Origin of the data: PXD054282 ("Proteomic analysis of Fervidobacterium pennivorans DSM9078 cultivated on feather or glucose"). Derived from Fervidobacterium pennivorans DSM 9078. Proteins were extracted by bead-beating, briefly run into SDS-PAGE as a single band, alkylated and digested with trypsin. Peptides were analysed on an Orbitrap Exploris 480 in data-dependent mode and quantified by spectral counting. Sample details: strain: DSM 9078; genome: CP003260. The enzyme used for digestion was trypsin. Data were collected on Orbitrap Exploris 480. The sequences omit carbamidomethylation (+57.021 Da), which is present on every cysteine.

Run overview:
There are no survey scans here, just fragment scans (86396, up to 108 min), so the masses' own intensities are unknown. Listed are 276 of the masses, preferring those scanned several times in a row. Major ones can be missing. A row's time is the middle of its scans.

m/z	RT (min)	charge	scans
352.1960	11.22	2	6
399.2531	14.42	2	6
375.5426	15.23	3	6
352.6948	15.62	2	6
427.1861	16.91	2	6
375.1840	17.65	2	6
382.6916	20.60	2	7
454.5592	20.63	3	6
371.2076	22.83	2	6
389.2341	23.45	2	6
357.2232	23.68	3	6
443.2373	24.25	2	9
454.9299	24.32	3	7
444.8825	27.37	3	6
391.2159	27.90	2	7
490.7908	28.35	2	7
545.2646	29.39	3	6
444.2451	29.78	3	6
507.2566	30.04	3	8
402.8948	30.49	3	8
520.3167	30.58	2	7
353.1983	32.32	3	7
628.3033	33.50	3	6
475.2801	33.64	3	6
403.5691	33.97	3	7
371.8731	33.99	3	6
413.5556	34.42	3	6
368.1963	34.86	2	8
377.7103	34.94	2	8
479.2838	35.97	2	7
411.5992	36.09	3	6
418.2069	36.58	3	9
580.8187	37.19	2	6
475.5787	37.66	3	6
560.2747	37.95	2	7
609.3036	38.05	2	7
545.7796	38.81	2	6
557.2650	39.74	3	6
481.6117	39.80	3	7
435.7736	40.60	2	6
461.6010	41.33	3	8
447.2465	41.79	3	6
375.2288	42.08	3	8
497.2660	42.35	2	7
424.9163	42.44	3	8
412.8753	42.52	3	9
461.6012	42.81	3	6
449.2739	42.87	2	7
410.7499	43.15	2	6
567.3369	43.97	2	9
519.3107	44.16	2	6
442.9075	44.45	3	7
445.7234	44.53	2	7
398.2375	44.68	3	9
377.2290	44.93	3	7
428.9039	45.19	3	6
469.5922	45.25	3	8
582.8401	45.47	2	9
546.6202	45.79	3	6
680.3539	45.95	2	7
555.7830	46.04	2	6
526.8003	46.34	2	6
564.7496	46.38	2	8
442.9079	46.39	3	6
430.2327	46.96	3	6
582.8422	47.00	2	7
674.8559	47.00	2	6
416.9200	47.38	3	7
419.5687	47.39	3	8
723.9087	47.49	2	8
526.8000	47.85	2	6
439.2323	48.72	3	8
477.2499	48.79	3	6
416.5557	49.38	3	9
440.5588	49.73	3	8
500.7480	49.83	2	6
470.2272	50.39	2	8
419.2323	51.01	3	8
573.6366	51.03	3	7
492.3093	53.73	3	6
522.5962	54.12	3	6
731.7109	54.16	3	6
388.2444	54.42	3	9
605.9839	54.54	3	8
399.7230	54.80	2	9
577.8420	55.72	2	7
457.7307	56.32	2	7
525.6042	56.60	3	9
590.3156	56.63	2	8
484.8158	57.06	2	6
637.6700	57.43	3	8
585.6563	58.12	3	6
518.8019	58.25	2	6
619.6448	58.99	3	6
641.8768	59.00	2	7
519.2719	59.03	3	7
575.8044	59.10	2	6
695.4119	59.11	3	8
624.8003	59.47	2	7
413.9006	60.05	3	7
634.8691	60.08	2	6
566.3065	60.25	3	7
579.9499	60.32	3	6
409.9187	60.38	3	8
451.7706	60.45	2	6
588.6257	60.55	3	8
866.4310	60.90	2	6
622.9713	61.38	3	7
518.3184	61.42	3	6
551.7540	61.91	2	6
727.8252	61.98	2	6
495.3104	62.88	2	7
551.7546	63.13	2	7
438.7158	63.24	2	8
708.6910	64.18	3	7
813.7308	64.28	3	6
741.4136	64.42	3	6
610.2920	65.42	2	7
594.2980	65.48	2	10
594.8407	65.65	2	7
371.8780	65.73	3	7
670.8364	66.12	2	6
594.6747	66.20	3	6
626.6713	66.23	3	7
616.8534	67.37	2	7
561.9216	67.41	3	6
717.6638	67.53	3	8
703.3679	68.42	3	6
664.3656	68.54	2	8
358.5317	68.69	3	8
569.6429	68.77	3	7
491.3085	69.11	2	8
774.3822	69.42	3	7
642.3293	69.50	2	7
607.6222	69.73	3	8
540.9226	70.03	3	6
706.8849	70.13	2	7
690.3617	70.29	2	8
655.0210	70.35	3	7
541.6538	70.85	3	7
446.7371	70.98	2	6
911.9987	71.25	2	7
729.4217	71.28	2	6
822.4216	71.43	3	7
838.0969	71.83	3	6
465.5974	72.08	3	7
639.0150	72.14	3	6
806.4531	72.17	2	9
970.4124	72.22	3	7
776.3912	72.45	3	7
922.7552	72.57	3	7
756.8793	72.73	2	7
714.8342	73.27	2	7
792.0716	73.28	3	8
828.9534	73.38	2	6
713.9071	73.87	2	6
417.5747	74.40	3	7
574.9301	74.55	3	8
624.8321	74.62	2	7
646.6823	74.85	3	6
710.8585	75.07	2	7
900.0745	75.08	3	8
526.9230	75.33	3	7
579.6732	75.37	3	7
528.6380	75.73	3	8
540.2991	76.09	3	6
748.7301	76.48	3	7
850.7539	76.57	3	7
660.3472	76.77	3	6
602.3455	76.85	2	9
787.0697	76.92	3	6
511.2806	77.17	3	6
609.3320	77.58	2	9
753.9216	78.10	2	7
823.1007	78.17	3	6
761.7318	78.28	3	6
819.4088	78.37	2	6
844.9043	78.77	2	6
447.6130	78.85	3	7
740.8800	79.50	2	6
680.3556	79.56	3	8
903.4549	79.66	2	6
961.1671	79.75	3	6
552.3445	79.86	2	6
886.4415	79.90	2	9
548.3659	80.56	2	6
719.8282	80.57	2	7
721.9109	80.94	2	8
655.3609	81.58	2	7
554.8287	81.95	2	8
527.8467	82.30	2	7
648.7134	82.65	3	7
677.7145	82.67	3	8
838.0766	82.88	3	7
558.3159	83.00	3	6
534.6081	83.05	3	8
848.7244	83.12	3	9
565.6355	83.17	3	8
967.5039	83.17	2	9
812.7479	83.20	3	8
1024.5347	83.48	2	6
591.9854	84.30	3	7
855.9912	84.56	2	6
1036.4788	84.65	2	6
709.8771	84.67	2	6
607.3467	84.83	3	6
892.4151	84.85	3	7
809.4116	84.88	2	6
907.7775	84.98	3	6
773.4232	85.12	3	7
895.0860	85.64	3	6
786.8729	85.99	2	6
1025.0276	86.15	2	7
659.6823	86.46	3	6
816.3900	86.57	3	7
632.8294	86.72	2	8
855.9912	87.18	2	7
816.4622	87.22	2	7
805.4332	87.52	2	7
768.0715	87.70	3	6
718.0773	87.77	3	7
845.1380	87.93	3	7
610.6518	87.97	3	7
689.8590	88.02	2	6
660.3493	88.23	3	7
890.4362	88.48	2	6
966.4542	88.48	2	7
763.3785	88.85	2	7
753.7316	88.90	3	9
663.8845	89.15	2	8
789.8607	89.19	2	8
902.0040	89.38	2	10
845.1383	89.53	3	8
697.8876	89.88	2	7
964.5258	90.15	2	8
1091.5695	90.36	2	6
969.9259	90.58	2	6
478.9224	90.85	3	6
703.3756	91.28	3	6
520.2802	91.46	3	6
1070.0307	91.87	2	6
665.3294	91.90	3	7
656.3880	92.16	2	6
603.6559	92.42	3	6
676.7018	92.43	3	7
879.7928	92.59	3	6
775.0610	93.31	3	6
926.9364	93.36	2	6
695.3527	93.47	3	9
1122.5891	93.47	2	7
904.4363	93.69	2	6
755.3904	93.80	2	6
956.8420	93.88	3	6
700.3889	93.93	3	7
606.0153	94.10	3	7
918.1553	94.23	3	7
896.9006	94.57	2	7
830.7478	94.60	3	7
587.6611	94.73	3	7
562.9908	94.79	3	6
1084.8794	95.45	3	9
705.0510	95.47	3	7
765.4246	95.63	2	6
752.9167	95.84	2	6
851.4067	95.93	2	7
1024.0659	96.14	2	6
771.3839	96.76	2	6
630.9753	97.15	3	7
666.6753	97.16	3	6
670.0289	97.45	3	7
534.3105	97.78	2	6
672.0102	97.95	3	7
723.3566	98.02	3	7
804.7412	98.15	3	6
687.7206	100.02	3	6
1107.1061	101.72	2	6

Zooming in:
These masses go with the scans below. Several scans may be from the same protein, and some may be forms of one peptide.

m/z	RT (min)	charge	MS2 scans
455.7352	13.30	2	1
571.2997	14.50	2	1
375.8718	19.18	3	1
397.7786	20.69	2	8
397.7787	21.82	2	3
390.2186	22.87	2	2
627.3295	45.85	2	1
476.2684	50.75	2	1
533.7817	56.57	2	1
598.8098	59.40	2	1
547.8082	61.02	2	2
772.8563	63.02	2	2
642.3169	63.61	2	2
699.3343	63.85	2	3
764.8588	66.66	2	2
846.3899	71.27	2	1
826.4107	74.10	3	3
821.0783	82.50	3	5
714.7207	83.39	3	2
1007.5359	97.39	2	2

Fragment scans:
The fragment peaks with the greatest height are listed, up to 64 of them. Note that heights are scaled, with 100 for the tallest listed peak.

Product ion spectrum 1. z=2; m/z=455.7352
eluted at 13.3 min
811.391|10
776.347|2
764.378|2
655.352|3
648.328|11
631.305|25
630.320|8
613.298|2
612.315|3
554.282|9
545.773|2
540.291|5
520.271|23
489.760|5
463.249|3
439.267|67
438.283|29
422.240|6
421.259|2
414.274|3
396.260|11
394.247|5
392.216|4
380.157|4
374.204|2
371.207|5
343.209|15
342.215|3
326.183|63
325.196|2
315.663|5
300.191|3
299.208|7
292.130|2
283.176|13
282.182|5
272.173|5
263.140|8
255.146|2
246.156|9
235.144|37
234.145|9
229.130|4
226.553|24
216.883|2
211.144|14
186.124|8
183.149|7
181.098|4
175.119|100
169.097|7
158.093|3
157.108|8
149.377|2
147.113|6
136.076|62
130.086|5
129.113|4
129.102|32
Peptide matches: {"VYQGAGTSK": 0.99}
Protein: Amino acid/amide ABC transporter substrate-binding protein, HAAT family (Ferpe_0633, H9UB69)
Matched peaks: Imm-Y (136.076), a2 (235.144), y1-H2O (129.102), y7-NH3 (631.305), y6 (520.271), y7 (648.328), y8 (811.391), y2 (234.145), y7-H2O (630.320), b2 (263.140), y1 (147.113), y7-H2O^2+ (315.663), y1-NH3 (130.086), y4 (392.216), y5 (463.249), y4-H2O (374.204)

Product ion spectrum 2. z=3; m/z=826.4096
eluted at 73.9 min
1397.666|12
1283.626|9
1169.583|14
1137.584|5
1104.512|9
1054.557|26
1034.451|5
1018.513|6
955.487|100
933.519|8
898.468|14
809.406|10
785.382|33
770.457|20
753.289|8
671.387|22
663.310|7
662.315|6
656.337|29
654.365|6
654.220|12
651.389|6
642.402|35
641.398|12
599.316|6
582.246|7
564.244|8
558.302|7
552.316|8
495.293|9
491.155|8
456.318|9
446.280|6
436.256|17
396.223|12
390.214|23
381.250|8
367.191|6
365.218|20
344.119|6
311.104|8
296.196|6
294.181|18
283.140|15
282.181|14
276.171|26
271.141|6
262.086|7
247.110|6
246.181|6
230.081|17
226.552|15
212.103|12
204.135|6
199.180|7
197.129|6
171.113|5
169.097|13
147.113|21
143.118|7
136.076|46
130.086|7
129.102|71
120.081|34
Peptide matches: {"FKNPAIVYM[Oxidation]NNDVGLEGYAAFK": 0.99}
Protein: Amino acid/amide ABC transporter substrate-binding protein, HAAT family (Ferpe_0633, H9UB69)
Matched peaks: y9 (955.487), y1-H2O (129.102), Imm-Y (136.076), Imm-F (120.081), y7 (785.382), y6 (656.337), y10 (1054.557), b2 (276.171), b3 (390.214), b6 (671.387), y1 (147.113), b7 (770.457), y3 (365.218), y2 (294.181), y4 (436.256), NPA internal (283.140), y8 (898.468), y11 (1169.583), PAI internal (282.181), PA internal (169.097), NP internal (212.103), NPAI internal (396.223), y13 (1397.666), y12 (1283.626), M[Oxidation]NND internal (491.155), b8 (933.519), PAIV internal (381.250), YM[Oxidation] internal (311.104), y1-NH3 (130.086), b5 (558.302), M[Oxidation]N internal (262.086), GL-CO internal (143.118), b5-NH3^2+ (271.141), NND internal (344.119), y5 (599.316), b6-NH3 (654.365), GL internal (171.113)

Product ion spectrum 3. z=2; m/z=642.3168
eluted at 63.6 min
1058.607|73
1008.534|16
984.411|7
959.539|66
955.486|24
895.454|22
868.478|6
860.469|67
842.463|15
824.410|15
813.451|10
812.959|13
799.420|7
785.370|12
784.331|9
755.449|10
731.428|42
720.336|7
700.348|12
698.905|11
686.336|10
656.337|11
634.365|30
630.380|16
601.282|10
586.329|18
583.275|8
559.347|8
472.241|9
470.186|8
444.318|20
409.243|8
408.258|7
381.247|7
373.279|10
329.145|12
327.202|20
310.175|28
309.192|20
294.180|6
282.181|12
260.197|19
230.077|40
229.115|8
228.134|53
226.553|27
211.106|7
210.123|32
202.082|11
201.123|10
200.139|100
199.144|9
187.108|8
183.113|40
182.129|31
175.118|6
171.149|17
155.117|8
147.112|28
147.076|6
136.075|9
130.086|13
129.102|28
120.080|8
Against scan 2, this peptide measures about 1193.59 Da lighter. The peaks in common include scan 2's y1, y2, y6 and y9.
Peptide matches: {"NDVGLEGYAAFK": 0.90}
Protein: Amino acid/amide ABC transporter substrate-binding protein, HAAT family (Ferpe_0633, H9UB69)
Matched peaks: b2 (230.077), y1-H2O (129.102), y1 (147.112), y9 (955.486), y1-NH3 (130.086), b3 (329.145), y6 (656.337), a2 (202.082), Imm-Y (136.075), Imm-F (120.080), y2 (294.180)

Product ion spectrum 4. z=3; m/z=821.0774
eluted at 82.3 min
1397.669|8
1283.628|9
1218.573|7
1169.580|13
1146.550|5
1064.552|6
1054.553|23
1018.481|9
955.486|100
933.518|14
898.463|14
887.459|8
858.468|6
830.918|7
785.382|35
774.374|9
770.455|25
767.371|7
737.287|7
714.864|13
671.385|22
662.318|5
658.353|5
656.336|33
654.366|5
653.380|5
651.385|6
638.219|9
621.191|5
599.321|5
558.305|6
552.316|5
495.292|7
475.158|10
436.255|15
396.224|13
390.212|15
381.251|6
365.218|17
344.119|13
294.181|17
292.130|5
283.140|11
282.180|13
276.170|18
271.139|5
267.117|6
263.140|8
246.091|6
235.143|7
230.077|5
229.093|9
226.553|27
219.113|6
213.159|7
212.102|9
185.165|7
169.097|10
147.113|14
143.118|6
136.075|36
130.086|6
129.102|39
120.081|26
Against scan 2, the neutral mass is about 16.00 Da lighter. Shared peaks include scan 2's y6, y7, y8, y9, y10, y11, y12 and y13.
Peptide matches: {"FKNPAIVYMNNDVGLEGYAAFK": 0.99}
Protein: Amino acid/amide ABC transporter substrate-binding protein, HAAT family (Ferpe_0633, H9UB69)
Matched peaks: y9 (955.486), y1-H2O (129.102), Imm-Y (136.075), y7 (785.382), y6 (656.336), Imm-F (120.081), b7 (770.455), y10 (1054.553), b6 (671.385), b2 (276.170), y2 (294.181), y3 (365.218), y4 (436.255), b3 (390.212), y1 (147.113), y8 (898.463), b8 (933.518), NND internal (344.119), PAI internal (282.180), y11 (1169.580), NPAI internal (396.224), NPA internal (283.140), MNND internal (475.158), PA internal (169.097), NP internal (212.102), y12 (1283.628), NN internal (229.093), VY internal (263.140), y13 (1397.669), IV internal (213.159), IV-CO internal (185.165), VY-CO internal (235.143), y7-H2O (767.371), b9 (1064.552), y1-NH3 (130.086), AF internal (219.113), b5 (558.305), PAIV internal (381.251), MN internal (246.091), y5 (599.321), b6-NH3 (654.366), b5-NH3^2+ (271.139), b6-H2O (653.380), ND internal (230.077), GYA internal (292.130)

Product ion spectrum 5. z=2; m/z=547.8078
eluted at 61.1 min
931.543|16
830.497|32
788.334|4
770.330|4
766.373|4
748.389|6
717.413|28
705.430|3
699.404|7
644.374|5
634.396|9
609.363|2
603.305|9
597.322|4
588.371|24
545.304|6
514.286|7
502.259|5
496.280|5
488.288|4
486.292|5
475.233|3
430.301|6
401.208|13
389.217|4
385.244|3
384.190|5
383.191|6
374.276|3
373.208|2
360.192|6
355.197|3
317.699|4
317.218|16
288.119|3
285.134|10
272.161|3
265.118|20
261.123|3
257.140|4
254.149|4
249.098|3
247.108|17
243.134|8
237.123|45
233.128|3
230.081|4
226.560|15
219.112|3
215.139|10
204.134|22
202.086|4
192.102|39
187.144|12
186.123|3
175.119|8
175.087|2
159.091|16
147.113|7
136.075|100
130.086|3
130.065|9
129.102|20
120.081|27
Peptide matches: {"YTLEGTLIGK": 0.99}
Protein: Amino acid/amide ABC transporter substrate-binding protein, HAAT family (Ferpe_0633, H9UB69)
Matched peaks: Imm-Y (136.075), a2 (237.123), y8 (830.497), y7 (717.413), y6 (588.371), y2 (204.134), y1-H2O (129.102), b2 (265.118), b2-H2O (247.108), y3 (317.218), y9 (931.543), TL-CO internal (187.144), TL internal (215.139), LE internal (243.134), y7-H2O (699.404), y1 (147.113), b3-H2O (360.192), y4 (430.301), GTL-H2O internal (254.149), y1-NH3 (130.086), GTLI internal (385.244), y2-H2O (186.123), GTL internal (272.161), EGT internal (288.119)

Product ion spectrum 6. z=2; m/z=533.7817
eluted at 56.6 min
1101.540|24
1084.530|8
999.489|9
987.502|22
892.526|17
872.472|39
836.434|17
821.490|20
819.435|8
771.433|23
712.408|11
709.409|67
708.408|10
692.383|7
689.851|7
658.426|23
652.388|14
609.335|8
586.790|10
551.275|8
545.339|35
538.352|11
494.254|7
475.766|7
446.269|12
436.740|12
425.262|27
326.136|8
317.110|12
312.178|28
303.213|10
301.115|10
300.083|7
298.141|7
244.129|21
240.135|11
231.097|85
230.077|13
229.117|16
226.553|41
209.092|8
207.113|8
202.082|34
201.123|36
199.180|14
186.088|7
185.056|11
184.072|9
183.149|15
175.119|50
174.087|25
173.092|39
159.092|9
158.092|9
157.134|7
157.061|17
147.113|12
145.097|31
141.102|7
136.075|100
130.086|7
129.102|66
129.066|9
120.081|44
Peptide matches: {"KYIFGVQPD": 0.45}
Protein: Amino acid/amide ABC transporter substrate-binding protein, HAAT family (Ferpe_0633, H9UB69), if the peptide is right
Matched peaks: Imm-Y (136.075), y2 (231.097), Imm-F (120.081), b6 (708.408), b7-NH3 (819.435), b5 (609.335)

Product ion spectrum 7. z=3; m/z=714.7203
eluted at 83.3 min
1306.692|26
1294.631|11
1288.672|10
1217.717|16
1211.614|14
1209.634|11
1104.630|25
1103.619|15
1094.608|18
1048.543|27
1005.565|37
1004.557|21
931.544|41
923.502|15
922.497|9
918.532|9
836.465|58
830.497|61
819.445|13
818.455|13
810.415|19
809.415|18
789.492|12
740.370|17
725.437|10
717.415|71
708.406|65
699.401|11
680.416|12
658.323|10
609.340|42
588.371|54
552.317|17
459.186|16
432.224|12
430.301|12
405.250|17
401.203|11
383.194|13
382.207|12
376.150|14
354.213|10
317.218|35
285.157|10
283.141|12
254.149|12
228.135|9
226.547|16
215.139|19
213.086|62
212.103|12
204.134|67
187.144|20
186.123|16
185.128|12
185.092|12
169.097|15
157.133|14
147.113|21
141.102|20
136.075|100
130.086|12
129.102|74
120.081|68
Relative to scan 5, the neutral mass is about 1047.54 Da heavier. Recurring here: scan 5's y1, y2, y3, y4, y6, y7, y8 and y9.
Peptide matches: {"KYIFGVQPDYTLEGTLIGK": 0.99}
Protein: Amino acid/amide ABC transporter substrate-binding protein, HAAT family (Ferpe_0633, H9UB69)
Matched peaks: Imm-Y (136.075), y1-H2O (129.102), y7 (717.415), Imm-F (120.081), y2 (204.134), b6 (708.406), PD internal (213.086), y8 (830.497), b7 (836.465), y6 (588.371), b5 (609.340), y9 (931.544), y3 (317.218), b9 (1048.543), y12 (1306.692), y1 (147.113), TL-CO internal (187.144), TL internal (215.139), y10 (1094.608), b4 (552.317), b3 (405.250), y2-H2O (186.123), b10 (1211.614), PDY internal (376.150), b7-NH3 (819.445), b7-H2O (818.455), y4 (430.301), y1-NH3 (130.086), a6 (680.416), FGVQ internal (432.224), PD-CO internal (185.092), TLEG internal (401.203), y7-H2O (699.401), y11 (1209.634), GVQ internal (285.157), y12-H2O (1288.672), VQ internal (228.135)
Looks chimeric with: APNVVVNDIIVSEATIEKVK (3+), giving b2 (169.097), b3 (283.141), b4 (382.207), b8 (809.415), b9 (922.497), y9 (1004.557)

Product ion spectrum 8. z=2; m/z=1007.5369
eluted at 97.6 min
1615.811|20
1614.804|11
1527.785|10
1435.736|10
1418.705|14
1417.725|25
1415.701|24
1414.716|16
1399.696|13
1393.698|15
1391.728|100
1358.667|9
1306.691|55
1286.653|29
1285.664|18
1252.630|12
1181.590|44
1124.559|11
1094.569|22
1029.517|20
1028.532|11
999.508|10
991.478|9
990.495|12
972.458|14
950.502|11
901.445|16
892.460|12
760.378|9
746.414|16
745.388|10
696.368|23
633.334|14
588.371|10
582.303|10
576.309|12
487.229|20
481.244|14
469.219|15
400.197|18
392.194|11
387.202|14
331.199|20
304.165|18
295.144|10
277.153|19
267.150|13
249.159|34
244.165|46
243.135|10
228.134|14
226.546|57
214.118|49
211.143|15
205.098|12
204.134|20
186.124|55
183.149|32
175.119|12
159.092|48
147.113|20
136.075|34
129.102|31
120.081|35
Compared with scan 7, the neutral mass is about 128.08 Da lighter. Recurring here: scan 7's y1, y2, y6 and y12.
Peptide matches: {"YIFGVQPDYTLEGTLIGK": 0.70}
Protein: Amino acid/amide ABC transporter substrate-binding protein, HAAT family (Ferpe_0633, H9UB69), if the peptide is right
Matched peaks: y2-H2O (186.124), y12 (1306.691), Imm-F (120.081), a2 (249.159), Imm-Y (136.075), y1-H2O (129.102), y13-NH3 (1417.725), y1 (147.113), y2 (204.134), b2 (277.153), b4 (481.244), y6 (588.371)

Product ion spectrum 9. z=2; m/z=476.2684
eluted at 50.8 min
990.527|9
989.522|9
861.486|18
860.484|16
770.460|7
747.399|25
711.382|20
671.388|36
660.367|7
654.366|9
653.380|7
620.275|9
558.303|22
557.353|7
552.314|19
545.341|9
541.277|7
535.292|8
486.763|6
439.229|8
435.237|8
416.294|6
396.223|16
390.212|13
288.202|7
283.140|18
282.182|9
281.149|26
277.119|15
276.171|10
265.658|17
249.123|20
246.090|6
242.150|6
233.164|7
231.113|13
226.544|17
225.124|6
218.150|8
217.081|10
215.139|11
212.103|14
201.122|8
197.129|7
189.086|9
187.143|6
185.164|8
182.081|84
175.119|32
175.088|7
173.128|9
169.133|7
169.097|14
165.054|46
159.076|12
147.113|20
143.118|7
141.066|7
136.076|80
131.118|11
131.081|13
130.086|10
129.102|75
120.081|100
Against scan 4, this peptide measures about 1509.69 Da lighter. Shared peaks include that scan's b2, b3, b5, b6 and b7.
Peptide matches: {"FKNPAIVY": 0.95}
Protein: Amino acid/amide ABC transporter substrate-binding protein, HAAT family (Ferpe_0633, H9UB69)
Matched peaks: Imm-F (120.081), y1 (182.081), Imm-Y (136.076), b6 (671.388), y2 (281.149), b5 (558.303), NPA internal (283.140), NPAI internal (396.223), b3 (390.212), b2 (276.171), PAI internal (282.182), b6-NH3 (654.366), b6-H2O (653.380), b7 (770.460), b5-NH3 (541.277)

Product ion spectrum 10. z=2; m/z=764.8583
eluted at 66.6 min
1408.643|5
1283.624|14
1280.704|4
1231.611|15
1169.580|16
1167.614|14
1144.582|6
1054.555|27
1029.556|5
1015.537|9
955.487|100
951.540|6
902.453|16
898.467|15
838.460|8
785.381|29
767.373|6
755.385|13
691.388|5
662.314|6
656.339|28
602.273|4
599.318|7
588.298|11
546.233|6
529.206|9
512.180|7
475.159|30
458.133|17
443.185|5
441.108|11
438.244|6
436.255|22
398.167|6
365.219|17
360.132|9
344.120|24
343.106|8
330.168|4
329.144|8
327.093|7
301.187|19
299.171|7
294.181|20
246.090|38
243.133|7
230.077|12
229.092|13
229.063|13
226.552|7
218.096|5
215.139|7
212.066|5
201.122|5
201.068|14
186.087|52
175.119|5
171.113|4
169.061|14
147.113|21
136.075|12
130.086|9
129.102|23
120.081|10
Relative to scan 3, this peptide measures about 245.08 Da heavier. The peaks in common include that scan's y1, y2, y6 and y9. Moved by the same mass: scan 3's b2 to 475.159 (b4 here).
Peptide matches: {"MNNDVGLEGYAAFK": 0.99}
Protein: Amino acid/amide ABC transporter substrate-binding protein, HAAT family (Ferpe_0633, H9UB69)
Matched peaks: y9 (955.487), b2 (246.090), b4 (475.159), y7 (785.381), y6 (656.339), y10 (1054.555), NND internal (344.120), y1-H2O (129.102), y4 (436.255), y1 (147.113), y2 (294.181), b4-NH3 (458.133), y3 (365.219), y11 (1169.580), y8 (898.467), y12 (1283.624), NN internal (229.092), b2-NH3 (229.063), ND internal (230.077), Imm-Y (136.075), Imm-F (120.081), y1-NH3 (130.086), b3 (360.132), b3-NH3 (343.106), NDV internal (329.144), LE internal (243.133), LE-CO internal (215.139), y5 (599.318), y7-H2O (767.373), NNDV internal (443.185), a2 (218.096), GL internal (171.113)

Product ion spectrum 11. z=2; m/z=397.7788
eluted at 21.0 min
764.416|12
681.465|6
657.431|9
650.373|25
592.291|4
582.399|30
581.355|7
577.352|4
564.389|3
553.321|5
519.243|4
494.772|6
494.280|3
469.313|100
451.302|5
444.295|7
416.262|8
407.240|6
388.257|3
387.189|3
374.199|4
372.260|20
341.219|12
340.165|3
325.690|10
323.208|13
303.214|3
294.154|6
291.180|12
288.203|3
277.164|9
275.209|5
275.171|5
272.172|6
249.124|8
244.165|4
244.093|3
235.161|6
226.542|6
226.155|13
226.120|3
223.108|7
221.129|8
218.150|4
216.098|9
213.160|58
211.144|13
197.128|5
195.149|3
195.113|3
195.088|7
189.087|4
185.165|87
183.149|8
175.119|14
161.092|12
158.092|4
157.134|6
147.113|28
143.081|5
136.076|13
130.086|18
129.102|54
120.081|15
Peptide matches: {"LVIPPKK": 0.99}
Protein: Amino acid/amide ABC transporter substrate-binding protein, HAAT family (Ferpe_0633, H9UB69)
Matched peaks: y4 (469.313), a2 (185.165), b2 (213.160), y1-H2O (129.102), y5 (582.399), y1 (147.113), y3 (372.260), y1-NH3 (130.086), IP internal (211.144), PPK internal (323.208), PK internal (226.155), IP-CO internal (183.149), y4^2+ (235.161), y6 (681.465), y4-H2O (451.302), y2 (275.209), b2-H2O (195.149), PP internal (195.113)
Looks chimeric with: HGVLLGAK (2+), giving b2 (195.088), y2 (218.150), y3 (275.171), b3 (294.154), y4 (388.257), b4 (407.240), y7 (657.431)

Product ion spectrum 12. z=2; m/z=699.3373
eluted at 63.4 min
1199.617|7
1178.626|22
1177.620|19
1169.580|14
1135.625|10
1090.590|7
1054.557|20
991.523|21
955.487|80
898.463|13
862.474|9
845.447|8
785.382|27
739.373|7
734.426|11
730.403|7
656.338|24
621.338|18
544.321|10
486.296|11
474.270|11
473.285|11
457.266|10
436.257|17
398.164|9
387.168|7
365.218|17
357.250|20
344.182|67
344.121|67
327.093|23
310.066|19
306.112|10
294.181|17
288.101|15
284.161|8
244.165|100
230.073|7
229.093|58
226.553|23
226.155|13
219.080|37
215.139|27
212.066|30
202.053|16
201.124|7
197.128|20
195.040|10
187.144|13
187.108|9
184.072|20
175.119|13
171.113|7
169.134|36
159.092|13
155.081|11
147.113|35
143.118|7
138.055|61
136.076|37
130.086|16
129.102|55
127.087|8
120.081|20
Against scan 3, the neutral mass is about 114.04 Da heavier. Recurring here: scan 3's y1, y2, y6 and y9. Moved by the same mass: that scan's b2 to 344.121 (b3 here).
Peptide matches: {"NNDVGLEGYAAFK": 0.99}
Protein: Amino acid/amide ABC transporter substrate-binding protein, HAAT family (Ferpe_0633, H9UB69)
Matched peaks: y9 (955.487), b3 (344.121), b2 (229.093), y1-H2O (129.102), Imm-Y (136.076), y1 (147.113), b2-NH3 (212.066), y7 (785.382), y6 (656.338), b3-NH3 (327.093), y10 (1054.557), Imm-F (120.081), y4 (436.257), y3 (365.218), y2 (294.181), y1-NH3 (130.086), y11 (1169.580), y8 (898.463)

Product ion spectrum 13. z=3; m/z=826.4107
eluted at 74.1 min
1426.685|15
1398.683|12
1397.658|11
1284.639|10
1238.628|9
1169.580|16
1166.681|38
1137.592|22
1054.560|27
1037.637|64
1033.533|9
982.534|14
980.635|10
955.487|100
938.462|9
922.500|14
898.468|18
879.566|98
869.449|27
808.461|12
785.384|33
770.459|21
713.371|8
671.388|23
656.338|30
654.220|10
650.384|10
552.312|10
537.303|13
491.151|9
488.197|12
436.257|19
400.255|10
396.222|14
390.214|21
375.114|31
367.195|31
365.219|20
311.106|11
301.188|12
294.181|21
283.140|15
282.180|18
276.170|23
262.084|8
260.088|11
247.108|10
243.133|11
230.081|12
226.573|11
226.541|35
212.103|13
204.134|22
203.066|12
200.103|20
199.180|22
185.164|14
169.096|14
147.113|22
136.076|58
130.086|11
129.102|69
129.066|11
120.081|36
The same precursor as scan 2 and at about the same time. The peaks in common include that scan's y4, y6, y7, y8, y9, y10, y11 and y13.
Peptide matches: {"FKNPAIVYM[Oxidation]NNDVGLEGYAAFK": 0.99}
Protein: Amino acid/amide ABC transporter substrate-binding protein, HAAT family (Ferpe_0633, H9UB69)
Matched peaks: y9 (955.487), y1-H2O (129.102), Imm-Y (136.076), Imm-F (120.081), y7 (785.384), y6 (656.338), y10 (1054.560), b2 (276.170), b6 (671.388), y1 (147.113), b3 (390.214), b7 (770.459), y2 (294.181), y3 (365.219), y4 (436.257), PAI internal (282.180), y8 (898.468), y11 (1169.580), NPA internal (283.140), NPAI internal (396.222), y13 (1397.658), y1-NH3 (130.086), y9-NH3 (938.462)
Looks chimeric with: GAAYTTVGNVM[Oxidation]NFSQNGTLGIYGK (3+), giving b2 (129.066), b3 (200.103), y2 (204.134), y3 (367.195), y5 (537.303), y6 (650.384), y8 (808.461), y9 (922.500), y11 (1137.592)

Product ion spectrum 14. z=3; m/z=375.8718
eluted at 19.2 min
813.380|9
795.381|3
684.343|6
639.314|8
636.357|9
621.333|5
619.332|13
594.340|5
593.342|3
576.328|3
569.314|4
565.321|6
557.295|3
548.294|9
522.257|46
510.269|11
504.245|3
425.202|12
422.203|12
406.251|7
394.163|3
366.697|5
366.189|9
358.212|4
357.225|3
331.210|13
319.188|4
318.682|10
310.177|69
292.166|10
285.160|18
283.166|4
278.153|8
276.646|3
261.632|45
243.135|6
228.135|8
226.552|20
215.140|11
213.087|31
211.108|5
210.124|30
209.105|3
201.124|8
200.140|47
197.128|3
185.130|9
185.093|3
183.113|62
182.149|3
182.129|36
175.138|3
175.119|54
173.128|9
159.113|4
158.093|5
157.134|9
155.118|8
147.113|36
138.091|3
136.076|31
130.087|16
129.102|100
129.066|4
Peptide matches: {"AKLEDYKMK": 0.99}
Protein: Amino acid/amide ABC transporter substrate-binding protein, HAAT family (Ferpe_0633, H9UB69)
Matched peaks: y1-H2O (129.102), b2-NH3 (183.113), b2 (200.140), b2-H2O (182.129), y1 (147.113), Imm-Y (136.076), y4^2+ (285.160), y1-NH3 (130.087), y6 (813.380), y2 (278.153), y3 (406.251), y5 (684.343), y4 (569.314), b5 (557.295), y4-NH3^2+ (276.646), y6-H2O (795.381)

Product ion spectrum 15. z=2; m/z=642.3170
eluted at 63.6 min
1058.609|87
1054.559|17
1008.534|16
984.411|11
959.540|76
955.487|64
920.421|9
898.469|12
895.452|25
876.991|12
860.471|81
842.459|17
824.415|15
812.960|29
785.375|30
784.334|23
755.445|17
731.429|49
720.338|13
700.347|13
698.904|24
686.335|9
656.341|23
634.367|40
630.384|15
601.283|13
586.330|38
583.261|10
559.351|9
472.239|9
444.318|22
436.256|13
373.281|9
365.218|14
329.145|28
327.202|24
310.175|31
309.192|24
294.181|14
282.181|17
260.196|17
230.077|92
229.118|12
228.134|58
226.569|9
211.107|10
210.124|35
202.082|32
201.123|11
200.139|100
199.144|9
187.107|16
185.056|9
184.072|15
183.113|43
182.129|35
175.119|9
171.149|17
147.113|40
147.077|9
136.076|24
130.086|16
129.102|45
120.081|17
Same precursor as scan 3 and at about the same time. Recurring here: that scan's b2, b3, y1, y2, y6 and y9.
Peptide matches: {"NDVGLEGYAAFK": 0.99}
Protein: Amino acid/amide ABC transporter substrate-binding protein, HAAT family (Ferpe_0633, H9UB69)
Matched peaks: b2 (230.077), y9 (955.487), y1-H2O (129.102), y1 (147.113), a2 (202.082), y7 (785.375), b3 (329.145), Imm-Y (136.076), y6 (656.341), Imm-F (120.081), y10 (1054.559), y1-NH3 (130.086), y3 (365.218), y2 (294.181), y4 (436.256), y8 (898.469)

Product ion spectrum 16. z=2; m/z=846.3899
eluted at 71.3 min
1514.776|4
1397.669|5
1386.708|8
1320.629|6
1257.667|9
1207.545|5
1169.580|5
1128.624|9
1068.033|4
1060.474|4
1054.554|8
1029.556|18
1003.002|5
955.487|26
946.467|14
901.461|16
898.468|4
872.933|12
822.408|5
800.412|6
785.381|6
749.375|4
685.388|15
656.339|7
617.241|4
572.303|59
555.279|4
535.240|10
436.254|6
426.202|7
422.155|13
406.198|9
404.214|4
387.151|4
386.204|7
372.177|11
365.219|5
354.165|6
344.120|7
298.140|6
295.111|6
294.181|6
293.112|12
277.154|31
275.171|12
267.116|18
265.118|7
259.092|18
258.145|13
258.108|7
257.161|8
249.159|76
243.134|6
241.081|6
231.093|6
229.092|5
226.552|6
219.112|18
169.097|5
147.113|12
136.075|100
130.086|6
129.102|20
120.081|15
Relative to scan 10, this peptide measures about 163.06 Da heavier. Shared peaks include that scan's y3, y4, y6, y7, y8, y9, y10 and y11.
Peptide matches: {"YMNNDVGLEGYAAFK": 0.99}
Protein: Amino acid/amide ABC transporter substrate-binding protein, HAAT family (Ferpe_0633, H9UB69)
Matched peaks: Imm-Y (136.075), y2-NH3 (277.154), y9 (955.487), y1-H2O (129.102), a2 (267.116), Imm-F (120.081), y1 (147.113), y10 (1054.554), NND internal (344.120), y6 (656.339), y7 (785.381), y4 (436.254), b2 (295.111), y2 (294.181), y1-NH3 (130.086), y13 (1397.669), y3 (365.219), y11 (1169.580), y8 (898.468)

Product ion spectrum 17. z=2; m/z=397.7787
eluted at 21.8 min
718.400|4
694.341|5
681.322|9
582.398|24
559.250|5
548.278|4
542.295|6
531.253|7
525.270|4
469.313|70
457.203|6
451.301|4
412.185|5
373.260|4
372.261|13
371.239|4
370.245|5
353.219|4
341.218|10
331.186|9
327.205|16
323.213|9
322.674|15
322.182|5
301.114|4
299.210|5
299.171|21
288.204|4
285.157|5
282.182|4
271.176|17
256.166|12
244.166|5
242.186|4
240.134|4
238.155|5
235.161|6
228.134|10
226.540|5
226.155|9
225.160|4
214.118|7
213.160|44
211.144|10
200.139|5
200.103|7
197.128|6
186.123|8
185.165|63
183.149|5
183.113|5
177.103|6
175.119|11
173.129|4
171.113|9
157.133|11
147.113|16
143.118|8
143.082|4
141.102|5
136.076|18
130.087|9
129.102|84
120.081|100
The same precursor as scan 11. Recurring here: scan 11's b2, y1, y3, y4, y4^2+ and y5.
Peptide matches: {"LVIPPKK": 0.90}
Protein: Amino acid/amide ABC transporter substrate-binding protein, HAAT family (Ferpe_0633, H9UB69)
Matched peaks: y1-H2O (129.102), y4 (469.313), a2 (185.165), b2 (213.160), y5 (582.398), y1 (147.113), y3 (372.261), y1-NH3 (130.087), y4^2+ (235.161), y4-H2O (451.301)

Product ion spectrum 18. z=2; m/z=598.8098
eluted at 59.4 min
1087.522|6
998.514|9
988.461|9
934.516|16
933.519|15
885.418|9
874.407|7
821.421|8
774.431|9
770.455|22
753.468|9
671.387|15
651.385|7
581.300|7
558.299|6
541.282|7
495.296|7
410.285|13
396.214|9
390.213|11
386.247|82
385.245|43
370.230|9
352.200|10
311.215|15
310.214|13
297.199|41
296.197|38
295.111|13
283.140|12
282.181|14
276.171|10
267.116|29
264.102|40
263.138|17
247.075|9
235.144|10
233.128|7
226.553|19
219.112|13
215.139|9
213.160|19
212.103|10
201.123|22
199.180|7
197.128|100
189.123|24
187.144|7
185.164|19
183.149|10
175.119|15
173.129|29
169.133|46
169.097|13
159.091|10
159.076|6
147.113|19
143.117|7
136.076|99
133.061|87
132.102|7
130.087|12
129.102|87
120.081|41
Relative to scan 9, this peptide measures about 245.08 Da heavier. The peaks in common include scan 9's b2, b3, b5, b6 and b7.
Peptide matches: {"FKNPAIVYMN": 0.99}
Protein: Amino acid/amide ABC transporter substrate-binding protein, HAAT family (Ferpe_0633, H9UB69)
Matched peaks: Imm-Y (136.076), y1 (133.061), Imm-F (120.081), y2 (264.102), b7 (770.455), b8 iso1 (934.516), b6 (671.387), b8 (933.519), PAI internal (282.181), NPA internal (283.140), b3 (390.213), b2 (276.171), y2-NH3 (247.075), b5 (558.299)

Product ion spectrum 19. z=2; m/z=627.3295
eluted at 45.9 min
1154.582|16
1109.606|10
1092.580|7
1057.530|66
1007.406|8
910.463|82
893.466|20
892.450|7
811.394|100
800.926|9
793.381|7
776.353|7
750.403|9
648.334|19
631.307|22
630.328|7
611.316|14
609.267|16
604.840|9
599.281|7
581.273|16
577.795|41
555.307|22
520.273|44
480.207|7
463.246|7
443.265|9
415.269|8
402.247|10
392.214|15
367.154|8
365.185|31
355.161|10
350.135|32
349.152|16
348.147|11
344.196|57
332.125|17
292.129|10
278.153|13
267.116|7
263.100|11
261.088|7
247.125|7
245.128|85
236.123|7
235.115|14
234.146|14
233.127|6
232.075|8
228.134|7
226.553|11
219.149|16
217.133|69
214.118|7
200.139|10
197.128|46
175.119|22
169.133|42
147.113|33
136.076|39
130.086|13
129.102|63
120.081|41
Compared with scan 1, the neutral mass is about 343.19 Da heavier. The peaks in common include that scan's y1, y2, y4, y5, y6, y7 and y8.
Peptide matches: {"VPFVYQGAGTSK": 0.99}
Protein: Amino acid/amide ABC transporter substrate-binding protein, HAAT family (Ferpe_0633, H9UB69)
Matched peaks: y8 (811.394), PF internal (245.128), y9 (910.463), PF-CO internal (217.133), y10 (1057.530), y1-H2O (129.102), b3 (344.196), b2 (197.128), y6 (520.273), a2 (169.133), Imm-F (120.081), y11^2+ (577.795), Imm-Y (136.076), y1 (147.113), y7-NH3 (631.307), y7 (648.334), YQG internal (349.152), y11 (1154.582), y4 (392.214), y2 (234.146), y1-NH3 (130.086), YQ internal (292.129), b4 (443.265), a4 (415.269), y5 (463.246), y8-H2O (793.381), y9-H2O (892.450)

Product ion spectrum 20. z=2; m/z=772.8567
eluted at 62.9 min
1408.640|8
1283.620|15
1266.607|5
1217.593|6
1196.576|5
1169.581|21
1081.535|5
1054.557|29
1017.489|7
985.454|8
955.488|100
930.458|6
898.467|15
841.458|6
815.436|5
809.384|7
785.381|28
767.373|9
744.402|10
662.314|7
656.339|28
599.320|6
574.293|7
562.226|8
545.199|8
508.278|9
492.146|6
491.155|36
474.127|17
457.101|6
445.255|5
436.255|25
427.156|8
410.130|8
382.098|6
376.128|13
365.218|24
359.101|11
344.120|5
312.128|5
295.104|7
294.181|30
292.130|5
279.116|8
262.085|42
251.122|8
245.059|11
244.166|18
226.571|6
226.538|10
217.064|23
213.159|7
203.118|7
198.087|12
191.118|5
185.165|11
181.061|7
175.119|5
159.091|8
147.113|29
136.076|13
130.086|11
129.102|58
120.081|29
Relative to scan 10, the neutral mass is about 16.00 Da heavier. Shared peaks include that scan's y5, y6, y7, y8, y9, y10, y11 and y12. Shifted by that mass: scan 10's b2 to 262.085, b3 to 376.128, b4 to 491.155.
Peptide matches: {"M[Oxidation]NNDVGLEGYAAFK": 0.99}
Protein: Amino acid/amide ABC transporter substrate-binding protein, HAAT family (Ferpe_0633, H9UB69)
Matched peaks: y9 (955.488), y1-H2O (129.102), b2 (262.085), b4 (491.155), y2 (294.181), Imm-F (120.081), y1 (147.113), y10 (1054.557), y6 (656.339), y7 (785.381), y4 (436.255), y3 (365.218), y11 (1169.581), b4-NH3 (474.127), y12 (1283.620), y8 (898.467), b3 (376.128), Imm-Y (136.076), b2-CH4SO (198.087), y1-NH3 (130.086), b2-NH3 (245.059), b3-NH3 (359.101), y7-H2O (767.373), b4-CH4SO (427.156), y5 (599.320), GYA internal (292.130), NND internal (344.120), b3-CH4SO (312.128), y12-NH3 (1266.607)

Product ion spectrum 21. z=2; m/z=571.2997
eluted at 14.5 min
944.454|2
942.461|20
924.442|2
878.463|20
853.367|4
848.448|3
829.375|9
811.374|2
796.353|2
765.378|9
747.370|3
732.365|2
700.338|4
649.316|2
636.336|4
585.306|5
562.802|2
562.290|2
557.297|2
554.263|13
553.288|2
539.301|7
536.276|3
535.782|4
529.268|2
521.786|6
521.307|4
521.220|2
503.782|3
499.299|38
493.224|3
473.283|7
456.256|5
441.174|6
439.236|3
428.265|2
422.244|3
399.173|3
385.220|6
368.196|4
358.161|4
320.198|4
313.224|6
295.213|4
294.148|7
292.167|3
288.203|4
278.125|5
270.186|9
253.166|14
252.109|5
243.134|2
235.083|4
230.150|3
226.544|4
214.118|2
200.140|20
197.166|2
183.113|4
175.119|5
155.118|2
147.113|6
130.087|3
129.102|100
Against scan 14, this peptide measures about 15.99 Da heavier. Shared peaks include that scan's b2, b5 and y1. Shifted by that mass: that scan's y2 to 294.148, y3 to 422.244, y4 to 585.306, y5 to 700.338, y6 to 829.375.
Peptide matches: {"AKLEDYKM[Oxidation]K": 0.99}
Protein: Amino acid/amide ABC transporter substrate-binding protein, HAAT family (Ferpe_0633, H9UB69)
Matched peaks: y1-H2O (129.102), b2 (200.140), y7-CH4SO (878.463), y7 (942.461), y6 (829.375), y6-CH4SO (765.378), precursor-CH4SO^2+ (539.301), y2 (294.148), y1 (147.113), b3 (313.224), y4 (585.306), y5 (700.338), b3-H2O (295.213), y8^2+ (535.782), y5-CH4SO (636.336), y4-CH4SO (521.307), LED internal (358.161), b2-NH3 (183.113), y8-CH4SO^2+ (503.782), y1-NH3 (130.087), y2-CH4SO (230.150), b7 (848.448), y3 (422.244), y6-H2O (811.374), b5 (557.297), precursor-H2O^2+ (562.290), y7-H2O (924.442)

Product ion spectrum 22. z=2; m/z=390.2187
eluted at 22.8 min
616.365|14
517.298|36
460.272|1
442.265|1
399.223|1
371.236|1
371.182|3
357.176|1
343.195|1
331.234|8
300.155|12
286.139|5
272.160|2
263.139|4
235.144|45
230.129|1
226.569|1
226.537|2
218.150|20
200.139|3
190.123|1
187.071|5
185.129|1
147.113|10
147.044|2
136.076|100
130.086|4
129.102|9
Peptide matches: {"YVGEIAK": 0.99}
Protein: Amino acid/amide ABC transporter substrate-binding protein, HAAT family (Ferpe_0633, H9UB69)
Matched peaks: Imm-Y (136.076), a2 (235.144), y5 (517.298), y2 (218.150), y6 (616.365), GEI internal (300.155), y1 (147.113), y1-H2O (129.102), y3 (331.234), VGE internal (286.139), GE internal (187.071), y1-NH3 (130.086), b2 (263.139), y2-H2O (200.139), y4-H2O (442.265), y4 (460.272), IA internal (185.129), VGEI internal (399.223)

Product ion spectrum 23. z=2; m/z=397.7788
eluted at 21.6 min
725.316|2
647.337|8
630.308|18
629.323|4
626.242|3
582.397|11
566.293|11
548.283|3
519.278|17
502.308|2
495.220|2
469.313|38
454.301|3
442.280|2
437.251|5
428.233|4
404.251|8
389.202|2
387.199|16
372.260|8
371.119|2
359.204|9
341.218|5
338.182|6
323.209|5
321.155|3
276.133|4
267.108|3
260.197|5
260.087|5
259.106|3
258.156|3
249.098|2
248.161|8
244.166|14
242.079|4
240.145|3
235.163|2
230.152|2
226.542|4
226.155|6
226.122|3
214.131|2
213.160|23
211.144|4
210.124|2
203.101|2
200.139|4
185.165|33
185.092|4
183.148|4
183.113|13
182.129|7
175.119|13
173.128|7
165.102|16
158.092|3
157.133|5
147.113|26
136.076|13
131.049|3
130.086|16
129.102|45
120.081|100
Peptide matches: none found

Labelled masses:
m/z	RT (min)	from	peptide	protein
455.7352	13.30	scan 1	VYQGAGTSK	Amino acid/amide ABC transporter substrate-binding protein, HAAT family (H9UB69)
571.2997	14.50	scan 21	AKLEDYKM[Oxidation]K	Amino acid/amide ABC transporter substrate-binding protein, HAAT family (H9UB69)
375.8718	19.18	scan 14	AKLEDYKMK	Amino acid/amide ABC transporter substrate-binding protein, HAAT family (H9UB69)
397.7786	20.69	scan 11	LVIPPKK	Amino acid/amide ABC transporter substrate-binding protein, HAAT family (H9UB69)
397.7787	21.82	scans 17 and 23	LVIPPKK	Amino acid/amide ABC transporter substrate-binding protein, HAAT family (H9UB69)
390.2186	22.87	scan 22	YVGEIAK	Amino acid/amide ABC transporter substrate-binding protein, HAAT family (H9UB69)
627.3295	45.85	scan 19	VPFVYQGAGTSK	Amino acid/amide ABC transporter substrate-binding protein, HAAT family (H9UB69)
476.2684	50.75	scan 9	FKNPAIVY	Amino acid/amide ABC transporter substrate-binding protein, HAAT family (H9UB69)
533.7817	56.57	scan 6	KYIFGVQPD (only a guess)	Amino acid/amide ABC transporter substrate-binding protein, HAAT family (H9UB69), if the peptide is right
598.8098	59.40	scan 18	FKNPAIVYMN	Amino acid/amide ABC transporter substrate-binding protein, HAAT family (H9UB69)
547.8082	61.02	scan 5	YTLEGTLIGK	Amino acid/amide ABC transporter substrate-binding protein, HAAT family (H9UB69)
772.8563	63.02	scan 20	M[Oxidation]NNDVGLEGYAAFK	Amino acid/amide ABC transporter substrate-binding protein, HAAT family (H9UB69)
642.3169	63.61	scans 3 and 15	NDVGLEGYAAFK	Amino acid/amide ABC transporter substrate-binding protein, HAAT family (H9UB69)
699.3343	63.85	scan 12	NNDVGLEGYAAFK	Amino acid/amide ABC transporter substrate-binding protein, HAAT family (H9UB69)
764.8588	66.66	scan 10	MNNDVGLEGYAAFK	Amino acid/amide ABC transporter substrate-binding protein, HAAT family (H9UB69)
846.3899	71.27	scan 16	YMNNDVGLEGYAAFK	Amino acid/amide ABC transporter substrate-binding protein, HAAT family (H9UB69)
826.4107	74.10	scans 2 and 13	FKNPAIVYM[Oxidation]NNDVGLEGYAAFK	Amino acid/amide ABC transporter substrate-binding protein, HAAT family (H9UB69)
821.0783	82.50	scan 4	FKNPAIVYMNNDVGLEGYAAFK	Amino acid/amide ABC transporter substrate-binding protein, HAAT family (H9UB69)
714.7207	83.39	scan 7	KYIFGVQPDYTLEGTLIGK	Amino acid/amide ABC transporter substrate-binding protein, HAAT family (H9UB69)
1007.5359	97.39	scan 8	YIFGVQPDYTLEGTLIGK (uncertain)	Amino acid/amide ABC transporter substrate-binding protein, HAAT family (H9UB69), if the peptide is right

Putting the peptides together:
- Scans 1, 2, 3, 4, 5, 7, 9, 10, 11, 12, 13, 14, 15, 16, 17, 18, 19, 20, 21 and 22: 14 peptides of Amino acid/amide ABC transporter substrate-binding protein, HAAT family (Ferpe_0633, H9UB69). These scans cover residues 120-194 of its 386 residues. Scans 6 and 8 may belong here too.